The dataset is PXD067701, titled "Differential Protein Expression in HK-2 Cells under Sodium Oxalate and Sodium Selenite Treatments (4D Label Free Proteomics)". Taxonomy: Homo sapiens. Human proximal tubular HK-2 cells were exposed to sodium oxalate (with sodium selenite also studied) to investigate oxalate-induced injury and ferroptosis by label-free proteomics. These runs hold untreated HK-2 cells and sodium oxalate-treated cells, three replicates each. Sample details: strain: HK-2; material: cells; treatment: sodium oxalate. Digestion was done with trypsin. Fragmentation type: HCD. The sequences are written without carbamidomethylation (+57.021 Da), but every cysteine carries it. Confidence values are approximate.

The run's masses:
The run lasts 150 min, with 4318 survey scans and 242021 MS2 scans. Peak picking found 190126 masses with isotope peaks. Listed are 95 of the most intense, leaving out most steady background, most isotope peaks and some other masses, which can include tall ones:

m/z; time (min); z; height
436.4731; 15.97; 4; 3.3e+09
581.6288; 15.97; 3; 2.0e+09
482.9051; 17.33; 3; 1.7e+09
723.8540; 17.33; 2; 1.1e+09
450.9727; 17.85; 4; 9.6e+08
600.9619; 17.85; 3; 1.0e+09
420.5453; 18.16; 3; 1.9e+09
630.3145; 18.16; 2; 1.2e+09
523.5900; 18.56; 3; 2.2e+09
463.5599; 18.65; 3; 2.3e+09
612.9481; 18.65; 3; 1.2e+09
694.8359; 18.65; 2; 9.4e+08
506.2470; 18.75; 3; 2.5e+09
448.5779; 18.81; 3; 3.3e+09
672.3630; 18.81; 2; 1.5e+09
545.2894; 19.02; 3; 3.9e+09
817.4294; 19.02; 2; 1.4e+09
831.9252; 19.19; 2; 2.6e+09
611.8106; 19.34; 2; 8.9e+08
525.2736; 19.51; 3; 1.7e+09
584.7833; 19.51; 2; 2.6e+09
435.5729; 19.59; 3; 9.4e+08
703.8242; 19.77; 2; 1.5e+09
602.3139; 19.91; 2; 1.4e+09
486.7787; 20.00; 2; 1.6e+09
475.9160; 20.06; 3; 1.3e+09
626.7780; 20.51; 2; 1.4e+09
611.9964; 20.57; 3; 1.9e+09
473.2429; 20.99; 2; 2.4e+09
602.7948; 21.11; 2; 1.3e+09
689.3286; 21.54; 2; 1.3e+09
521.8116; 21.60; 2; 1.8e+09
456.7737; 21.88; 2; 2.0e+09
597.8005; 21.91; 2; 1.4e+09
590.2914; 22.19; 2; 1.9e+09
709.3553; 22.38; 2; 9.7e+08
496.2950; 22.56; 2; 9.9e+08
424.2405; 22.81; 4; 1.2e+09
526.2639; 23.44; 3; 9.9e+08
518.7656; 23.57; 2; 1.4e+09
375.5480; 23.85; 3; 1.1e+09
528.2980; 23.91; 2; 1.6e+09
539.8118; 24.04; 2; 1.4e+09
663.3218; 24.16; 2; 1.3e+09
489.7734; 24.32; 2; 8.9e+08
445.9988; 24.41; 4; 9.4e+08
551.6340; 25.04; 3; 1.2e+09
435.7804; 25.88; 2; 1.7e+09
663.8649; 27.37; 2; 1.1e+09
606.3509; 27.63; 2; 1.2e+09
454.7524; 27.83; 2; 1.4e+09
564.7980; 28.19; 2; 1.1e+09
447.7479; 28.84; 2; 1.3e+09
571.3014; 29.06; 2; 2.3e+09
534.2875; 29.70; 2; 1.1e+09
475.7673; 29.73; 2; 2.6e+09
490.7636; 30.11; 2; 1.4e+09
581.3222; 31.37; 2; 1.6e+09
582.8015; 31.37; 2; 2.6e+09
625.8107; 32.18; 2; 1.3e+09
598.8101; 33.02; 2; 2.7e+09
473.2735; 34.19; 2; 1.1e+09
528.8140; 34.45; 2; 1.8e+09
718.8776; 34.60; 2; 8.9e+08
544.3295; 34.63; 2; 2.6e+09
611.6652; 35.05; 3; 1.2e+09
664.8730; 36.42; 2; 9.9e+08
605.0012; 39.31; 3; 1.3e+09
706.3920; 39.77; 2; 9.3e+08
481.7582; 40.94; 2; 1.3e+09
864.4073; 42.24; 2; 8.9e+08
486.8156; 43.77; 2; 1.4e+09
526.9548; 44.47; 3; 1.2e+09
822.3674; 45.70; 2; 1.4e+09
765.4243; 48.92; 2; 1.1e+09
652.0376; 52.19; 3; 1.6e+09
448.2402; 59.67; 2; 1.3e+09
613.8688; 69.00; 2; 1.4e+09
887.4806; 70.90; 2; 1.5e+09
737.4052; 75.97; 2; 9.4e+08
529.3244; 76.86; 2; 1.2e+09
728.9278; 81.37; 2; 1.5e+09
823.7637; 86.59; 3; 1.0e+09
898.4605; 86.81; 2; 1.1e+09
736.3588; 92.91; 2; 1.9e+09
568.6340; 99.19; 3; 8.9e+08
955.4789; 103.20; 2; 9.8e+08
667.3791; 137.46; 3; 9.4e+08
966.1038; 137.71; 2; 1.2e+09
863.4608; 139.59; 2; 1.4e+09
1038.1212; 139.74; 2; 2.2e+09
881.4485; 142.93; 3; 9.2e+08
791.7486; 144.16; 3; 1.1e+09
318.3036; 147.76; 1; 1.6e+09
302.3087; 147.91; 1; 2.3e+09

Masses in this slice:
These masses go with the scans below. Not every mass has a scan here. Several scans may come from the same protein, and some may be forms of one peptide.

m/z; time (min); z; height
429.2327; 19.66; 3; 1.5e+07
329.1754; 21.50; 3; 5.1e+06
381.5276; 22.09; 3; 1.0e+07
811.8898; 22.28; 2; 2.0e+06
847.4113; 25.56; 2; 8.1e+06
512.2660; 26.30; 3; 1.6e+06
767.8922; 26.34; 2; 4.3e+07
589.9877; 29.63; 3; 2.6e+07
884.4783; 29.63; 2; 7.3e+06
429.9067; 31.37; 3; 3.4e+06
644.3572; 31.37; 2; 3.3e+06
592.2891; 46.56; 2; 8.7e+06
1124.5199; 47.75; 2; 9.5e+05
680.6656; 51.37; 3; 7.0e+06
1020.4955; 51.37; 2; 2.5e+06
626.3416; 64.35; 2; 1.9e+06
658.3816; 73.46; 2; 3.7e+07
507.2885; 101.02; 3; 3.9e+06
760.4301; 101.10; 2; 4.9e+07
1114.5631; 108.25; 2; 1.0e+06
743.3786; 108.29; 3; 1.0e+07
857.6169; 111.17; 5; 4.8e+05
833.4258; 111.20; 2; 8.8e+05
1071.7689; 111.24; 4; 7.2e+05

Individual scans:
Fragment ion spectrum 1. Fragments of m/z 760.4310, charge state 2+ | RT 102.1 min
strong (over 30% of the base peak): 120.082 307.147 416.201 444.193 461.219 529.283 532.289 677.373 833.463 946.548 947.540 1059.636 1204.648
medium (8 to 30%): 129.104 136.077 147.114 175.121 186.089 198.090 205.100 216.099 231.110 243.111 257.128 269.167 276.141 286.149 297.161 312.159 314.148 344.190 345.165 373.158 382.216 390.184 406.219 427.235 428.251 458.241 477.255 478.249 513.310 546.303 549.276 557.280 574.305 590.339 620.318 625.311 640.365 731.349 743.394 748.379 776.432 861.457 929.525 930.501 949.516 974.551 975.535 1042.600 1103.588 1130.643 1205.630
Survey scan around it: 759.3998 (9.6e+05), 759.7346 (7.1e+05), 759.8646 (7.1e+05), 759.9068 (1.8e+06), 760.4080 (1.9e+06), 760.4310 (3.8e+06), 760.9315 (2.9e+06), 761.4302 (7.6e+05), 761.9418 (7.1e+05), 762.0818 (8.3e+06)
Fragment ions: immonium F 120.08, y(1)-H2O 129.10, y(1) 147.11, int AN 186.09, b(2) 205.10, int GAN 243.11, int ANA 257.13, b(3) 276.14, y(2) 307.15, int GANA 314.15, b(4)-NH3 373.16, b(4) 390.18, y(3) 406.22, b(5)-NH3 444.19, b(5) 461.22, y(4) 477.26, b(6)-NH3 557.28, b(6) 574.31, y(5) 590.34, y(6) 677.37, y(8) 833.46, y(9)-NH3 929.53, y(9) 946.55, y(10)-NH3 1042.60, y(10) 1059.64
Sequences that fit:
  FGANAILGVSLAVCK, probability 99%
Protein: Alpha-enolase (ENO1, P06733) (or a close relative)

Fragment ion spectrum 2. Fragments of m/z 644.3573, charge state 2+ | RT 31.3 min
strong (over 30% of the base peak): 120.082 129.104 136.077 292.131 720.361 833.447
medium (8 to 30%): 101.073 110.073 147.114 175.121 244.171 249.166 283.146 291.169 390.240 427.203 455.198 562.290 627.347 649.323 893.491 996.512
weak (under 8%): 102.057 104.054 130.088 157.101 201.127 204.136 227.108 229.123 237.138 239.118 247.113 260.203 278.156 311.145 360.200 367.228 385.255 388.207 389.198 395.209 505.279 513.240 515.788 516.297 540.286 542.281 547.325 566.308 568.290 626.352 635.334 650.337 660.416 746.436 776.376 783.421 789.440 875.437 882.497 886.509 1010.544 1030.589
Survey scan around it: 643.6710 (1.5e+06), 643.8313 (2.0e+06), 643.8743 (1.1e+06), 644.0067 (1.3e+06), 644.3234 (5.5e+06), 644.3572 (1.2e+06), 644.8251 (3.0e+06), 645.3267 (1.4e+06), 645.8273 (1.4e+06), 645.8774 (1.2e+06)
Fragment ions: immonium Q 101.07, immonium M 104.05, immonium H 110.07, immonium F 120.08, a(2) 129.10, y(1)-NH3 130.09, y(1) 147.11, b(2) 157.10, y(2) 278.16, y(3)-H2O 388.21, b(4) 395.21, y(4) 505.28, y(8)++ 515.79, b(5) 542.28, b(10)-H2O++ 562.29, y(9)++ 566.31, precursor-H2O++ 635.33, y(6) 746.44, b(7) 783.42, b(8) 882.50, y(7) 893.49, b(9) 1010.54
Sequences that fit:
  GVTHFQLVQMK, probability 99%
Protein: Golgi apparatus protein 1 (GLG1, Q92896)

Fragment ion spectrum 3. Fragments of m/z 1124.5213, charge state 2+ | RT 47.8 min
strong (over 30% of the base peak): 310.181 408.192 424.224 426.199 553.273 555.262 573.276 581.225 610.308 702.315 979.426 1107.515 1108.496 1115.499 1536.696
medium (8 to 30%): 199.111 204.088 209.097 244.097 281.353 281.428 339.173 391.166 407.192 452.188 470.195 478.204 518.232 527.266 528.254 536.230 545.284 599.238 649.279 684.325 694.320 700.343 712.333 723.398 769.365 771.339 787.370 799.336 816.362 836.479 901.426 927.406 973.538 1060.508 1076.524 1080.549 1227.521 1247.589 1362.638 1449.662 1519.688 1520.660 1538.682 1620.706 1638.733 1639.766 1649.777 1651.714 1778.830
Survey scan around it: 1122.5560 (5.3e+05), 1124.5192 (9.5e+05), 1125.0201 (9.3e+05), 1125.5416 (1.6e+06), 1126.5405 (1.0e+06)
Fragment ions: a(2) 199.11, b(2)-H2O 209.10, int EN 244.10, y(2) 310.18, y(3)-NH3 407.19, y(3) 424.22, b(4)-H2O 452.19, b(4) 470.20, b(5)-H2O 581.23, b(5) 599.24, y(4) 610.31, a(6) 684.33, b(6)-H2O 694.32, b(6) 712.33, y(5) 723.40, y(6) 836.48, y(7) 973.54, precursor-H2O++ 1115.50, y(9) 1247.59, y(10) 1362.64, y(11) 1449.66, y(12)-NH3 1519.69, y(12) 1536.70, b(14)-H2O 1620.71, b(14) 1638.73, y(13) 1649.78, y(14) 1778.83
Sequences that fit:
  EPENEISSDCNHLLWNYK, probability 98%
Protein: Golgi apparatus protein 1 (GLG1, Q92896)

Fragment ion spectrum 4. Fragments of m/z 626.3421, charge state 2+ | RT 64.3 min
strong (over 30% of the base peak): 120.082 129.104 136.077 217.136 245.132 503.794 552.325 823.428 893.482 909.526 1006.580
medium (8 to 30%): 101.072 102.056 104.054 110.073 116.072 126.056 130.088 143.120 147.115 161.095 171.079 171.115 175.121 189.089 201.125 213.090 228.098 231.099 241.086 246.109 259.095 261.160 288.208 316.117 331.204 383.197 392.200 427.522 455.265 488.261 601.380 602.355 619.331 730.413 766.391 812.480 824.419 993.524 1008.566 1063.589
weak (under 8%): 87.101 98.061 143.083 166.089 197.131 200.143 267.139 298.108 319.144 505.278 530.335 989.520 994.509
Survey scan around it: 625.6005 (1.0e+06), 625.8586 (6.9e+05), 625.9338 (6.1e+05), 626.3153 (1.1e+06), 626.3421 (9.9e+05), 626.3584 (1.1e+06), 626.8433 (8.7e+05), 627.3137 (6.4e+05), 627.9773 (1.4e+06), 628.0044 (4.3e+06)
Fragment ions: immonium E 102.06, immonium Y 136.08, a(2) 161.10, b(2)-H2O 171.08, y(1) 175.12, b(2) 189.09, b(3)-H2O 228.10, b(3) 246.11, y(2) 288.21, y(8)++ 503.79, y(4) 530.34, y(5) 601.38, y(6) 730.41, y(7) 893.48, y(8) 1006.58, y(9) 1063.59
Sequences that fit:
  STGIYEALELR, probability 99%
Protein: Alpha-enolase (ENO1, P06733) (or a close relative)

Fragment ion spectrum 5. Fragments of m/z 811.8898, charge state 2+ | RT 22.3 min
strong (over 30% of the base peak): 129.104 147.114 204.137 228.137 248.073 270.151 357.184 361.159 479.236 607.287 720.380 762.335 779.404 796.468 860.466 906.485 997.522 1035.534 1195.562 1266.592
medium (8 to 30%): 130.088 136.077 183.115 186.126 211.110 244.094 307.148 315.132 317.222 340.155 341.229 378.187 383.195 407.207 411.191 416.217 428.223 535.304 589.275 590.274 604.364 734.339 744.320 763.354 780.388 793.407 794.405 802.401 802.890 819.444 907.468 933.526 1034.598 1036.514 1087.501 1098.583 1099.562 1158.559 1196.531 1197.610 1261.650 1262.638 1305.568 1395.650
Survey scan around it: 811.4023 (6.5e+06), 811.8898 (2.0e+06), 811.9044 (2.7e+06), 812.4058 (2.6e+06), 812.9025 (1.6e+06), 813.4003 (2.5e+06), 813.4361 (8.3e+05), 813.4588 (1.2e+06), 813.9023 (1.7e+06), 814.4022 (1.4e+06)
Fragment ions: y(1)-H2O 129.10, y(1)-NH3 130.09, y(1) 147.11, b(2)-NH3 211.11, b(2) 228.14, y(2) 307.15, int NEA 315.13, b(3)-NH3 340.16, b(3) 357.18, y(3)-NH3 361.16, y(3) 378.19, b(4)-NH3 411.19, b(4) 428.22, y(4) 479.24, y(5)-H2O 589.28, y(5)-NH3 590.27, y(5) 607.29, y(6) 720.38, precursor-H2O++ 802.89, y(7) 819.44, y(8) 906.49, y(9) 1035.53, y(10) 1195.56, y(11) 1266.59, y(12) 1395.65
Sequences that fit:
  LNEACESVIQTACK, probability 99%
Protein: Golgi apparatus protein 1 (GLG1, Q92896)

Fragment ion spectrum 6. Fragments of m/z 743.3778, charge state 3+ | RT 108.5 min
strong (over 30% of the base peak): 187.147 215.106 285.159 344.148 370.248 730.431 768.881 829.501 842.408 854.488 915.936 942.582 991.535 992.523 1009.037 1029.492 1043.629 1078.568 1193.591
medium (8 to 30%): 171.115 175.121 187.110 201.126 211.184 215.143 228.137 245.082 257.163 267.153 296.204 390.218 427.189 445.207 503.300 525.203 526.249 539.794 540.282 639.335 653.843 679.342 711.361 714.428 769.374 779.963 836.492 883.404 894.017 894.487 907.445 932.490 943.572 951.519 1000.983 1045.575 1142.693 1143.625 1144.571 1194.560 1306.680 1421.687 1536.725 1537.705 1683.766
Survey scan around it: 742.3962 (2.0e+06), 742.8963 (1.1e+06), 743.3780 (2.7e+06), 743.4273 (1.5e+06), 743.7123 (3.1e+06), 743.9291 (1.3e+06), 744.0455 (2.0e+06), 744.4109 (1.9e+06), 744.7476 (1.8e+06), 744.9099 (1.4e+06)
Fragment ions: b(2) 171.12, y(1) 175.12, b(3) 228.14, a(4) 257.16, b(4)-H2O 267.15, b(4) 285.16, int DDL 344.15, int FFDD 525.20, y(9)++ 539.79, y(11)++ 653.84, y(5) 679.34, y(12)++ 711.36, y(13)++ 768.88, y(14)++ 842.41, y(7) 894.49, y(15)++ 915.94, y(8) 991.54, y(17)++ 1000.98, y(18)++ 1029.49, y(9) 1078.57, y(10) 1193.59, y(11) 1306.68, b(14) 1421.69, y(13) 1536.73
Sequences that fit:
  GIGGIFFDDLDSPSKEEVFR, probability 99%
Protein: Oxygen-dependent coproporphyrinogen-III oxidase, mitochondrial (CPOX, P36551)

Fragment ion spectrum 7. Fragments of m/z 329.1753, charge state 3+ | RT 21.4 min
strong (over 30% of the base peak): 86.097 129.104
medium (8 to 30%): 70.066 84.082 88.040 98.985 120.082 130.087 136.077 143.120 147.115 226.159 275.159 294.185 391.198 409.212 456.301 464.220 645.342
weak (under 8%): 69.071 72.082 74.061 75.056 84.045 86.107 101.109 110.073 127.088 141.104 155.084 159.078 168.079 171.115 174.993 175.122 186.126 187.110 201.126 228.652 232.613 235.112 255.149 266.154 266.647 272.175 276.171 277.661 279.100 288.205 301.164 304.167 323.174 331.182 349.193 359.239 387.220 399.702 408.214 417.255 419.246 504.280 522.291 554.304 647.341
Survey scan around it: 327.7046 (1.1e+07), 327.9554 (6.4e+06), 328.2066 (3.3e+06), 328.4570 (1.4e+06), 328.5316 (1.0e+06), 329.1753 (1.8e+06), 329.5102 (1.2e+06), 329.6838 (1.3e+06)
Fragment ions: y(1)++ 74.06, immonium K-NH3 84.08, immonium L/I 86.10, immonium D 88.04, immonium K 101.11, immonium F 120.08, y(1)-H2O 129.10, y(1)-NH3 130.09, immonium Y 136.08, y(1) 147.12, b(2) 186.13, b(4)++ 232.61, int YD 279.10, y(2) 294.19, precursor-H2O+++ 323.17, b(3)-H2O 331.18, b(3) 349.19, y(3)-H2O 391.20, y(3) 409.21, b(4) 464.22
Sequences that fit:
  GKYDLDFK, probability 99%
Protein: Alpha-enolase (ENO1, P06733) (or a close relative)

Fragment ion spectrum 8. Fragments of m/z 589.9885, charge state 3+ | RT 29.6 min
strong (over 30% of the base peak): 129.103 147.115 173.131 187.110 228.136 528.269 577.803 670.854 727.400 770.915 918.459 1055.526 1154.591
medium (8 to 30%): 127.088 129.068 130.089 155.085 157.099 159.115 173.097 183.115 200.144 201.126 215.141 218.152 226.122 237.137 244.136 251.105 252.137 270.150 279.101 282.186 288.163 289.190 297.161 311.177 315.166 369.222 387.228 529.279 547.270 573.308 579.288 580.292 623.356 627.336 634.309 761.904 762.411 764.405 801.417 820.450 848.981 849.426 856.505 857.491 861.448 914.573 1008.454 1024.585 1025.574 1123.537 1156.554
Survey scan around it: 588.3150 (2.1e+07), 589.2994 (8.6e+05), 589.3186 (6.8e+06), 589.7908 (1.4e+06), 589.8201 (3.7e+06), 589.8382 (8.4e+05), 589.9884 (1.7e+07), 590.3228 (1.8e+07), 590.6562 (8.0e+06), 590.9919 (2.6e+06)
Fragment ions: b(2) 129.07, y(1)-H2O 129.10, y(1)-NH3 130.09, y(1) 147.12, int GV 157.10, int VS-CO 159.12, int VS 187.11, a(3) 200.14, y(2)-NH3 201.13, y(2) 218.15, b(3) 228.14, int VH 237.14, y(3) 289.19, b(4)-H2O 297.16, b(4) 315.17, int VSIS 387.23, y(10)++ 528.27, y(5)-H2O 529.28, y(5) 547.27, y(11)++ 577.80, y(12)++ 627.34, y(6) 634.31, y(13)++ 670.85, y(14)++ 727.40, y(15)-H2O++ 761.90, y(15)-NH3++ 762.41, y(15)++ 770.92, y(16)++ 820.45, y(8) 861.45, y(9) 918.46, y(10) 1055.53, y(11) 1154.59
Sequences that fit:
  AGVSISVVHGNLSEEAAK, probability 99%
Protein: Oxygen-dependent coproporphyrinogen-III oxidase, mitochondrial (CPOX, P36551)

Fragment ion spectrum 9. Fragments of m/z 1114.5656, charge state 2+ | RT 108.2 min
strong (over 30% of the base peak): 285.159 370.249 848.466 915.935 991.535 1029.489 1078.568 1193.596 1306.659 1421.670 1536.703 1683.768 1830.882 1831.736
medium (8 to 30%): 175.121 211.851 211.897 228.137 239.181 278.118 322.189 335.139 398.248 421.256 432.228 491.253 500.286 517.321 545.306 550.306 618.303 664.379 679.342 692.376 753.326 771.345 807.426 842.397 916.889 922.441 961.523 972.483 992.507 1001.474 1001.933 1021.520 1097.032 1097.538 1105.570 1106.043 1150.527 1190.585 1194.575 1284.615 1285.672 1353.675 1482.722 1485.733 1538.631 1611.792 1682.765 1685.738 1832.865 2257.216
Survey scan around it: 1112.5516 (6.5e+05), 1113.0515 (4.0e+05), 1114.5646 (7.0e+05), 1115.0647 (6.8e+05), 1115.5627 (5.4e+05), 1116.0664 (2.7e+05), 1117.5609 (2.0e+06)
The same neutral mass as scan 6, at another charge and at about the same time. Shared peaks include that scan's y(8), y(9), y(10), y(11), y(13), y(14)++, y(15)++ and y(18)++.
Fragment ions: y(1) 175.12, b(3) 228.14, b(4) 285.16, y(2) 322.19, y(3) 421.26, b(6) 545.31, y(4) 550.31, y(5) 679.34, b(7) 692.38, y(6) 807.43, y(14)++ 842.40, y(15)++ 915.94, b(9) 922.44, y(16)++ 972.48, y(8) 991.54, y(18)++ 1029.49, y(9) 1078.57, precursor-NH3++ 1106.04, b(11) 1150.53, y(10) 1193.60, y(11) 1306.66, b(14) 1421.67, y(13) 1536.70, y(14) 1683.77, y(15) 1830.88
Sequences that fit:
  GIGGIFFDDLDSPSKEEVFR, probability 99%
Protein: Oxygen-dependent coproporphyrinogen-III oxidase, mitochondrial (CPOX, P36551)

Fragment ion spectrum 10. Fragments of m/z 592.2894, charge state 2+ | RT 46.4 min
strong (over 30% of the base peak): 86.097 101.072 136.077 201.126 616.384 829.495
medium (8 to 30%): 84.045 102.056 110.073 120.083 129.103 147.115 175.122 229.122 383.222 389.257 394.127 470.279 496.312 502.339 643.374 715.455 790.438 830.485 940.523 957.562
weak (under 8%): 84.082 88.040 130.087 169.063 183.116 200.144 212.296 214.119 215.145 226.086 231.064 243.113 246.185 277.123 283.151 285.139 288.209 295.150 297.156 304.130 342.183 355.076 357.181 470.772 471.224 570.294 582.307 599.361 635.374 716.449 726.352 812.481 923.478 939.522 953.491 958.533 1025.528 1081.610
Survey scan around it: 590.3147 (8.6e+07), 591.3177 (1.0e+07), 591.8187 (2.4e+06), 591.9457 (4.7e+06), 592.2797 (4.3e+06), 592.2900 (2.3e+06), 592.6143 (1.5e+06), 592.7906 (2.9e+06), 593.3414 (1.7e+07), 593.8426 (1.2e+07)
Fragment ions: immonium L/I 86.10, a(1) 88.04, immonium H 110.07, immonium F 120.08, immonium Y 136.08, y(1) 175.12, b(2) 231.06, y(2)-NH3 295.15, y(3) 383.22, b(3) 394.13, y(4) 496.31, y(5) 643.37, y(6) 790.44, y(7) 953.49
Sequences that fit:
  DDYFFIAHR, probability 60%
Protein: Oxygen-dependent coproporphyrinogen-III oxidase, mitochondrial (CPOX, P36551), if the peptide is right

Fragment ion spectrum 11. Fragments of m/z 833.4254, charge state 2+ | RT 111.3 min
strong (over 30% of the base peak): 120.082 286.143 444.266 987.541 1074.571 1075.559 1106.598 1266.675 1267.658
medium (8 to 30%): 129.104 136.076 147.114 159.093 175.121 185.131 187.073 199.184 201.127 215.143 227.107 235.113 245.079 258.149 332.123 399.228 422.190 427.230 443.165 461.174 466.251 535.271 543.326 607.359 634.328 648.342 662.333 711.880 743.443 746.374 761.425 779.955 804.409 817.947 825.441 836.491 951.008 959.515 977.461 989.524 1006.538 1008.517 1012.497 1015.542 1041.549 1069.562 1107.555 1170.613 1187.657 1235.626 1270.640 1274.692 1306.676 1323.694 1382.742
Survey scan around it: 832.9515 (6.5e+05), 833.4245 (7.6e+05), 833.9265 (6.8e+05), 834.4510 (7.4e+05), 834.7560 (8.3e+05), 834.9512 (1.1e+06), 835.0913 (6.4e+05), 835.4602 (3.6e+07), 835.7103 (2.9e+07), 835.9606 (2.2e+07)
Fragment ions: immonium F 120.08, y(1) 175.12, b(2) 245.08, y(3) 422.19, b(4)-H2O 461.17, y(4) 535.27, y(8) 987.54, y(9) 1074.57, y(10) 1187.66, y(11) 1274.69
Sequences that fit:
  EDFSLSPEIILSCR, probability 99%
Protein: Golgi apparatus protein 1 (GLG1, Q92896)

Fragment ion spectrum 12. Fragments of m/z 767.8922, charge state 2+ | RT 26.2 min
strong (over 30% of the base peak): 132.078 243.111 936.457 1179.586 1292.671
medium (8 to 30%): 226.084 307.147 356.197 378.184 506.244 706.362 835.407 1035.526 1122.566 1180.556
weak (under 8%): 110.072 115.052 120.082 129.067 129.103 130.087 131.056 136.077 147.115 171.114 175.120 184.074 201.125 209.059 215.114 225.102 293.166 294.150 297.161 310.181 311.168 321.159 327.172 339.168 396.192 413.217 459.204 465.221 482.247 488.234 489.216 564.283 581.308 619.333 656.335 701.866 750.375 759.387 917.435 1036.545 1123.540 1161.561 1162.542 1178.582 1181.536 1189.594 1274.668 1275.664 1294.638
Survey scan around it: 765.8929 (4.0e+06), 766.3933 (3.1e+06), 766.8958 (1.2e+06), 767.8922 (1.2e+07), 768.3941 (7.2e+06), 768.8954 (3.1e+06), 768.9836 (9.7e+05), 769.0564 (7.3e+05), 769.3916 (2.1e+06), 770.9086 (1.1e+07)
Fragment ions: y(1)-H2O 129.10, y(1)-NH3 130.09, y(1) 147.12, int IG 171.11, int VT 201.13, a(2) 215.11, b(2)-H2O 225.10, b(2)-NH3 226.08, b(2) 243.11, y(2) 307.15, b(3)-NH3 339.17, b(3) 356.20, y(3) 378.18, b(4)-NH3 396.19, b(4) 413.22, b(5)-H2O 482.25, y(4)-H2O 488.23, y(4)-NH3 489.22, y(4) 506.24, b(6)-H2O 581.31, y(5) 619.33, y(13)-H2O++ 701.87, y(6) 706.36, precursor-NH3++ 759.39, y(7) 835.41, y(8) 936.46, y(9) 1035.53, y(10) 1122.57, y(11)-H2O 1161.56, y(11)-NH3 1162.54, y(11) 1179.59, y(12)-H2O 1274.67, y(12)-H2O isotope 1275.66, y(12) 1292.67
Sequences that fit:
  NQIGSVTESIQACK, probability 50%
  NQIGSVTESLQACK, probability 50%
The I/L forms fit the peaks equally well.
Protein: Alpha-enolase (ENO1, P06733) (or a close relative)

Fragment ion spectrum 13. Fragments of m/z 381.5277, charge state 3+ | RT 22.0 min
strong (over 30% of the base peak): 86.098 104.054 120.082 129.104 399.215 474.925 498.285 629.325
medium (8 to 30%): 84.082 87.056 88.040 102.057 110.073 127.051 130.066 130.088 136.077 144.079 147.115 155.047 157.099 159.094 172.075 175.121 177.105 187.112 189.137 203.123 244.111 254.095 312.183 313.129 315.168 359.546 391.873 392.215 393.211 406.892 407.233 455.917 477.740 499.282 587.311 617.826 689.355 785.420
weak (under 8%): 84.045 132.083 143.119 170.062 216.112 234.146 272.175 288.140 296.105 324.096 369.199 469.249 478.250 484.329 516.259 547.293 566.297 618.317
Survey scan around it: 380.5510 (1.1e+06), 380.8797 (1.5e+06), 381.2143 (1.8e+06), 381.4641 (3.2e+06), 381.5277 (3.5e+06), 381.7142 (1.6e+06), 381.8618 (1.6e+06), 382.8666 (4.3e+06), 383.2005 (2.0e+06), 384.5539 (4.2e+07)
Fragment ions: a(1) 87.06, immonium M 104.05, immonium H 110.07, a(2) 144.08, b(2)-NH3 155.05, immonium W 159.09, b(2) 172.08, y(1) 175.12, int GVM 288.14, y(2) 312.18, y(5)++ 315.17, y(7)++ 393.21, y(3) 399.22, y(8)-NH3++ 477.74, y(4) 498.29, y(5) 629.33, y(7) 785.42
Sequences that fit:
  NGWGVMVSHR, probability 99%
Protein: Alpha-enolase (ENO1, P06733) (or a close relative)

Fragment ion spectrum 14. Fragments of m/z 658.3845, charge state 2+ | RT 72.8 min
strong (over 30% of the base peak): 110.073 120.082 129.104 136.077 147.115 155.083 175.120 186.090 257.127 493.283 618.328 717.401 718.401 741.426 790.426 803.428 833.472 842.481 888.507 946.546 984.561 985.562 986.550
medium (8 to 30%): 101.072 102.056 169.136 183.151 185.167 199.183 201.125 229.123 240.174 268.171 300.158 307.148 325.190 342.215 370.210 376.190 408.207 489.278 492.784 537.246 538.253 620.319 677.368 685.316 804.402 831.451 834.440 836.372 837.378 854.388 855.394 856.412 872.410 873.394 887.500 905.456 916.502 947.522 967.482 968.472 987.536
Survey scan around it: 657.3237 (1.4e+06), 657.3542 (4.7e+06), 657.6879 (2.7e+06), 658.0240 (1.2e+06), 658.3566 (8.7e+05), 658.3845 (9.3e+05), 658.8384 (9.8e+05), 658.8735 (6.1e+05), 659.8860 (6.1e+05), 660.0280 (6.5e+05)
Relative to scan 1, this peptide measures about 204.09 Da lighter. The peaks in common include scan 1's y(1), y(2), y(6), y(8) and y(9). Moved by the same mass: scan 1's b(4) to 186.09 (b(2) here), b(5) to 257.13 (b(3) here), b(6) to 370.21 (b(4) here).
Fragment ions: y(1)-H2O 129.10, y(1) 147.12, b(2) 186.09, b(3) 257.13, y(2) 307.15, a(4) 342.22, b(4) 370.21, y(6) 677.37, y(8) 833.47, y(9) 946.55
Sequences that fit:
  ANAILGVSLAVCK, probability 99%
Protein: Alpha-enolase (ENO1, P06733) (or a close relative)

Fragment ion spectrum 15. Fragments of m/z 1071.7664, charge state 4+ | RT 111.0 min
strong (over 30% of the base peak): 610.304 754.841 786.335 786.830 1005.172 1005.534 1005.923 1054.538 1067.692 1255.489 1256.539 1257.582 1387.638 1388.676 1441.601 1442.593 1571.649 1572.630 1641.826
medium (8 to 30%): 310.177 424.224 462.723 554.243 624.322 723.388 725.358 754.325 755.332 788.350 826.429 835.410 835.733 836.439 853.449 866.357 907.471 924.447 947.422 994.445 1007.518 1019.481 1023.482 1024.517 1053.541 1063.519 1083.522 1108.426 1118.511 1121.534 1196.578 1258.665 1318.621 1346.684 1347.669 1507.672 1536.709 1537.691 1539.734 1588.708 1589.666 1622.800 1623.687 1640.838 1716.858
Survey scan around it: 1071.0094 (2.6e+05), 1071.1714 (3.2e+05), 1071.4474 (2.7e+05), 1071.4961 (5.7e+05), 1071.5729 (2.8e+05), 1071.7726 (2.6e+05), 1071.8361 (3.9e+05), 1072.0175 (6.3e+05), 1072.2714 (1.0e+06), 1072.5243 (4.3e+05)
Relative to scan 3, this peptide measures about 2036.01 Da heavier. Recurring here: scan 3's y(2), y(3), y(4), y(5) and y(12).
Fragment ions: y(2) 310.18, y(3) 424.22, b(8)++ 462.72, y(4) 610.30, b(11)-H2O++ 624.32, y(5) 723.39, b(8) 924.45, b(9) 1023.48, b(18)++ 1083.52, b(20)++ 1196.58, y(12) 1536.71
Sequences that fit:
  HTWSNNLAVLECLQDVREPENEISSDCNHLLWNYK, probability 90%
Protein: Golgi apparatus protein 1 (GLG1, Q92896)

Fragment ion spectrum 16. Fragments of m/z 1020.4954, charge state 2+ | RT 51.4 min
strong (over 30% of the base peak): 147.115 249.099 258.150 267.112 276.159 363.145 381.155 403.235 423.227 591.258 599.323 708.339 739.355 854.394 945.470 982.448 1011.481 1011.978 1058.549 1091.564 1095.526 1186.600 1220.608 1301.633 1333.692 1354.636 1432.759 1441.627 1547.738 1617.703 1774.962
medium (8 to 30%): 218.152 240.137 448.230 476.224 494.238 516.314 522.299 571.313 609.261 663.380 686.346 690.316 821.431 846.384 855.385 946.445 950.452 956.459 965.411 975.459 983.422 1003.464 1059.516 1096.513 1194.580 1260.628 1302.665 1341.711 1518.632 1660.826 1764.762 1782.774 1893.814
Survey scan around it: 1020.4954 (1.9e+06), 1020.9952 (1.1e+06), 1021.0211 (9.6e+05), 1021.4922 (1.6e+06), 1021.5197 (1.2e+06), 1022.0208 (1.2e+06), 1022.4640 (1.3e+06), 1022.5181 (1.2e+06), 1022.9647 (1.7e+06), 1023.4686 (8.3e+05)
Fragment ions: y(1) 147.12, b(2)-H2O 240.14, b(2) 258.15, y(2) 276.16, y(3) 423.23, y(4) 522.30, b(7) 599.32, b(8) 686.35, y(6) 739.36, b(9) 846.38, y(16)-H2O++ 854.39, b(10) 945.47, y(18)++ 956.46, y(8)-NH3 965.41, y(8) 982.45, precursor-H2O++ 1011.48, precursor-NH3++ 1011.98, b(11) 1058.55, y(9) 1095.53, b(12) 1186.60, y(10) 1194.58, b(13) 1301.63, y(11) 1354.64, y(12) 1441.63
Sequences that fit:
  KEGGGGISCVLQDGCVFEK, probability 99%
Protein: Oxygen-dependent coproporphyrinogen-III oxidase, mitochondrial (CPOX, P36551)

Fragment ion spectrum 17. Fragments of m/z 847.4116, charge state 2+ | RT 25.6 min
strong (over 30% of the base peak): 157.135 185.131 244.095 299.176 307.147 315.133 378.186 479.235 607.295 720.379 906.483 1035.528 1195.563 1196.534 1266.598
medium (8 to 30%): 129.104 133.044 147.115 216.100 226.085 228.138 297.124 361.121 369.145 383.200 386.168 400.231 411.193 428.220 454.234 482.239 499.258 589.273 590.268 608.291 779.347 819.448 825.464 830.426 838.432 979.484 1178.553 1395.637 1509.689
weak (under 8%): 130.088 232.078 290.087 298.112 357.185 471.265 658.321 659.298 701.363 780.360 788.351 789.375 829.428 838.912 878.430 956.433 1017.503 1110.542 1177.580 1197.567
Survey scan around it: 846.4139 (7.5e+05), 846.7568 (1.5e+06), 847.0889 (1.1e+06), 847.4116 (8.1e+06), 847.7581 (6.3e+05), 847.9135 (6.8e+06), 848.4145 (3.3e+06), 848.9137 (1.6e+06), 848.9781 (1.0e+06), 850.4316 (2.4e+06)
Compared with scan 5, the neutral mass is about 71.04 Da heavier. Shared peaks include scan 5's y(5), y(6), y(7), y(8), y(9), y(10), y(11) and y(12). Moved by the same mass: that scan's b(2) to 299.18 (b(3) here), b(3) to 428.22 (b(4) here), b(4) to 499.26 (b(5) here).
Fragment ions: y(1)-H2O 129.10, y(1)-NH3 130.09, immonium C(cam) 133.04, y(1) 147.12, a(2) 157.14, b(2) 185.13, int NE-CO 216.10, int NE-H2O 226.09, int LN 228.14, int AC 232.08, int NE 244.10, int NEA-H2O 297.12, b(3) 299.18, y(2) 307.15, int NEA 315.13, int EAC 361.12, y(3) 378.19, b(4)-NH3 411.19, b(4) 428.22, a(5) 471.27, y(4) 479.24, b(5) 499.26, y(5)-NH3 590.27, y(5) 607.30, y(6) 720.38, y(7) 819.45, y(8) 906.48, b(9)-H2O 956.43, y(9) 1035.53, y(10) 1195.56, b(11)-H2O 1197.57, y(11) 1266.60, y(12) 1395.64, y(13) 1509.69
Sequences that fit:
  ALNEACESVIQTACK, probability 99%
Protein: Golgi apparatus protein 1 (GLG1, Q92896)

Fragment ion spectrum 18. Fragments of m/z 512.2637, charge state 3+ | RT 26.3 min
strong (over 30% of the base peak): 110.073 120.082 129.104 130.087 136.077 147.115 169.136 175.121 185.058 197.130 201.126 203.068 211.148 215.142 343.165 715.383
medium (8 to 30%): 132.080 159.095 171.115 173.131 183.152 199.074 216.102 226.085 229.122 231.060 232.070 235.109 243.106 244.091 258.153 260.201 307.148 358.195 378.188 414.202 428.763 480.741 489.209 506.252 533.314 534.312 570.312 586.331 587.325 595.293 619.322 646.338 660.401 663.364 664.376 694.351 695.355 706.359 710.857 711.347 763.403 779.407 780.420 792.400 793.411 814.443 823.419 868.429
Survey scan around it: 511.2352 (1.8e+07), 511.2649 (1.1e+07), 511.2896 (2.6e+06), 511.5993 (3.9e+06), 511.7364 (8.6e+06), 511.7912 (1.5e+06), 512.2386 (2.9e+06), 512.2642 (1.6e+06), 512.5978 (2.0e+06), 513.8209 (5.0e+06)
Fragment ions: y(1)-H2O 129.10, y(1)-NH3 130.09, y(1) 147.12, b(2)-NH3 226.09, b(2) 243.11, y(2) 307.15, y(3) 378.19, y(4)-NH3 489.21, precursor-H2O+++ 506.25, y(5) 619.32, y(6) 706.36, y(13)++ 710.86
Sequences that fit:
  NQIGSVTESIQACK, probability 50%
  NQIGSVTESLQACK, probability 50%
The I/L forms fit the peaks equally well.
Protein: Alpha-enolase (ENO1, P06733) (or a close relative)

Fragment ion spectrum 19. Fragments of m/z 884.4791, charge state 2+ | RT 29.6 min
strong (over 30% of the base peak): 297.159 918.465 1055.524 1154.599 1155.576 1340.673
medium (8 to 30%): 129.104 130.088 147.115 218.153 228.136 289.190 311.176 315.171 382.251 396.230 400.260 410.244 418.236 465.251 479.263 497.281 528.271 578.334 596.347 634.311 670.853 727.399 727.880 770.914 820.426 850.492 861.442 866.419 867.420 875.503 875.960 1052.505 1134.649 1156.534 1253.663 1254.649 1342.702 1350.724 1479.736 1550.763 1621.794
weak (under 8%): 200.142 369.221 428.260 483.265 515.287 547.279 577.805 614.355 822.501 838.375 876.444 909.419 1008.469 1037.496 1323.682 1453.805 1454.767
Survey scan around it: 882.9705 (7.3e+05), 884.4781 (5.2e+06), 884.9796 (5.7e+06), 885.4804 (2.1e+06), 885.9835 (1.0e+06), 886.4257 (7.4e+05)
Same neutral mass as scan 8, in a different charge state and at about the same time. Recurring here: that scan's y(9), y(10), y(10)++, y(11), y(11)++, y(13)++, y(14)++ and y(15)++.
Fragment ions: y(1)-H2O 129.10, y(1)-NH3 130.09, y(1) 147.12, a(3) 200.14, y(2) 218.15, b(3) 228.14, y(3) 289.19, b(4)-H2O 297.16, b(4) 315.17, a(5) 400.26, b(5)-H2O 410.24, y(4) 418.24, b(5) 428.26, b(6)-H2O 497.28, b(6) 515.29, y(10)++ 528.27, y(5) 547.28, y(11)++ 577.81, b(7)-H2O 596.35, b(7) 614.36, y(6) 634.31, y(13)++ 670.85, y(14)++ 727.40, y(15)++ 770.91, b(9) 850.49, y(8) 861.44, precursor-NH3++ 875.96, y(9) 918.47, y(10)-H2O 1037.50, y(10) 1055.52, b(12) 1134.65, y(11) 1154.60, y(12) 1253.66, y(13)-NH3 1323.68, y(13) 1340.67, b(14) 1350.72, y(14) 1453.81, b(15) 1479.74
Sequences that fit:
  AGVSISVVHGNLSEEAAK, probability 99%
Protein: Oxygen-dependent coproporphyrinogen-III oxidase, mitochondrial (CPOX, P36551)

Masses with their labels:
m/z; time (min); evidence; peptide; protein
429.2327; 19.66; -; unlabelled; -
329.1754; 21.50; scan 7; GKYDLDFK; ENO1 (or a close relative)
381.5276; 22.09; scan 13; NGWGVMVSHR; ENO1 (or a close relative)
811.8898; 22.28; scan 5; LNEACESVIQTACK; GLG1
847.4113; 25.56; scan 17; ALNEACESVIQTACK; GLG1
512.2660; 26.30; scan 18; NQIGSVTESIQACK (I or L uncertain); ENO1 (or a close relative)
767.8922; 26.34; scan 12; NQIGSVTESIQACK (I or L uncertain); ENO1 (or a close relative)
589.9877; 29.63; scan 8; AGVSISVVHGNLSEEAAK; CPOX
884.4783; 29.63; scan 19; AGVSISVVHGNLSEEAAK; CPOX
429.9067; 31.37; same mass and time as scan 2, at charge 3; GVTHFQLVQMK; GLG1
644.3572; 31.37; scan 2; GVTHFQLVQMK; GLG1
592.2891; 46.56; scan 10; DDYFFIAHR (uncertain); CPOX, if the peptide is right
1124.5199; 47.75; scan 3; EPENEISSDCNHLLWNYK; GLG1
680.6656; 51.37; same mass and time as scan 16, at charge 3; KEGGGGISCVLQDGCVFEK; CPOX
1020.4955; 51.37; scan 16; KEGGGGISCVLQDGCVFEK; CPOX
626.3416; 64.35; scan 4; STGIYEALELR; ENO1 (or a close relative)
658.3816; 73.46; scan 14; ANAILGVSLAVCK; ENO1 (or a close relative)
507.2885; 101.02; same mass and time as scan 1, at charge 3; FGANAILGVSLAVCK; ENO1 (or a close relative)
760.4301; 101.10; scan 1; FGANAILGVSLAVCK; ENO1 (or a close relative)
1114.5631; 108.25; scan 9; GIGGIFFDDLDSPSKEEVFR; CPOX
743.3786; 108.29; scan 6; GIGGIFFDDLDSPSKEEVFR; CPOX
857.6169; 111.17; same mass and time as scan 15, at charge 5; HTWSNNLAVLECLQDVREPENEISSDCNHLLWNYK; GLG1
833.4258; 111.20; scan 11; EDFSLSPEIILSCR; GLG1
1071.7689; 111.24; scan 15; HTWSNNLAVLECLQDVREPENEISSDCNHLLWNYK; GLG1

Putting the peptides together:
- Scans 1, 4, 7, 12, 13, 14 and 18: 6 peptides of Alpha-enolase (ENO1, P06733). These scans cover residues 40-50, 106-120, 255-262, 345-358 and 363-372 of its 434 residues. Each could also come from a close relative.
- Scans 2, 3, 5, 11, 15 and 17: 6 peptides of Golgi apparatus protein 1 (GLG1, Q92896). These scans cover residues 129-163, 432-445, 502-516 and 737-747 of its 1179 residues.
- Scans 6, 8, 9, 16 and 19: 3 peptides of Oxygen-dependent coproporphyrinogen-III oxidase, mitochondrial (CPOX, P36551). These scans cover residues 184-220 and 333-352 of its 454 residues. Scan 10 may belong here too.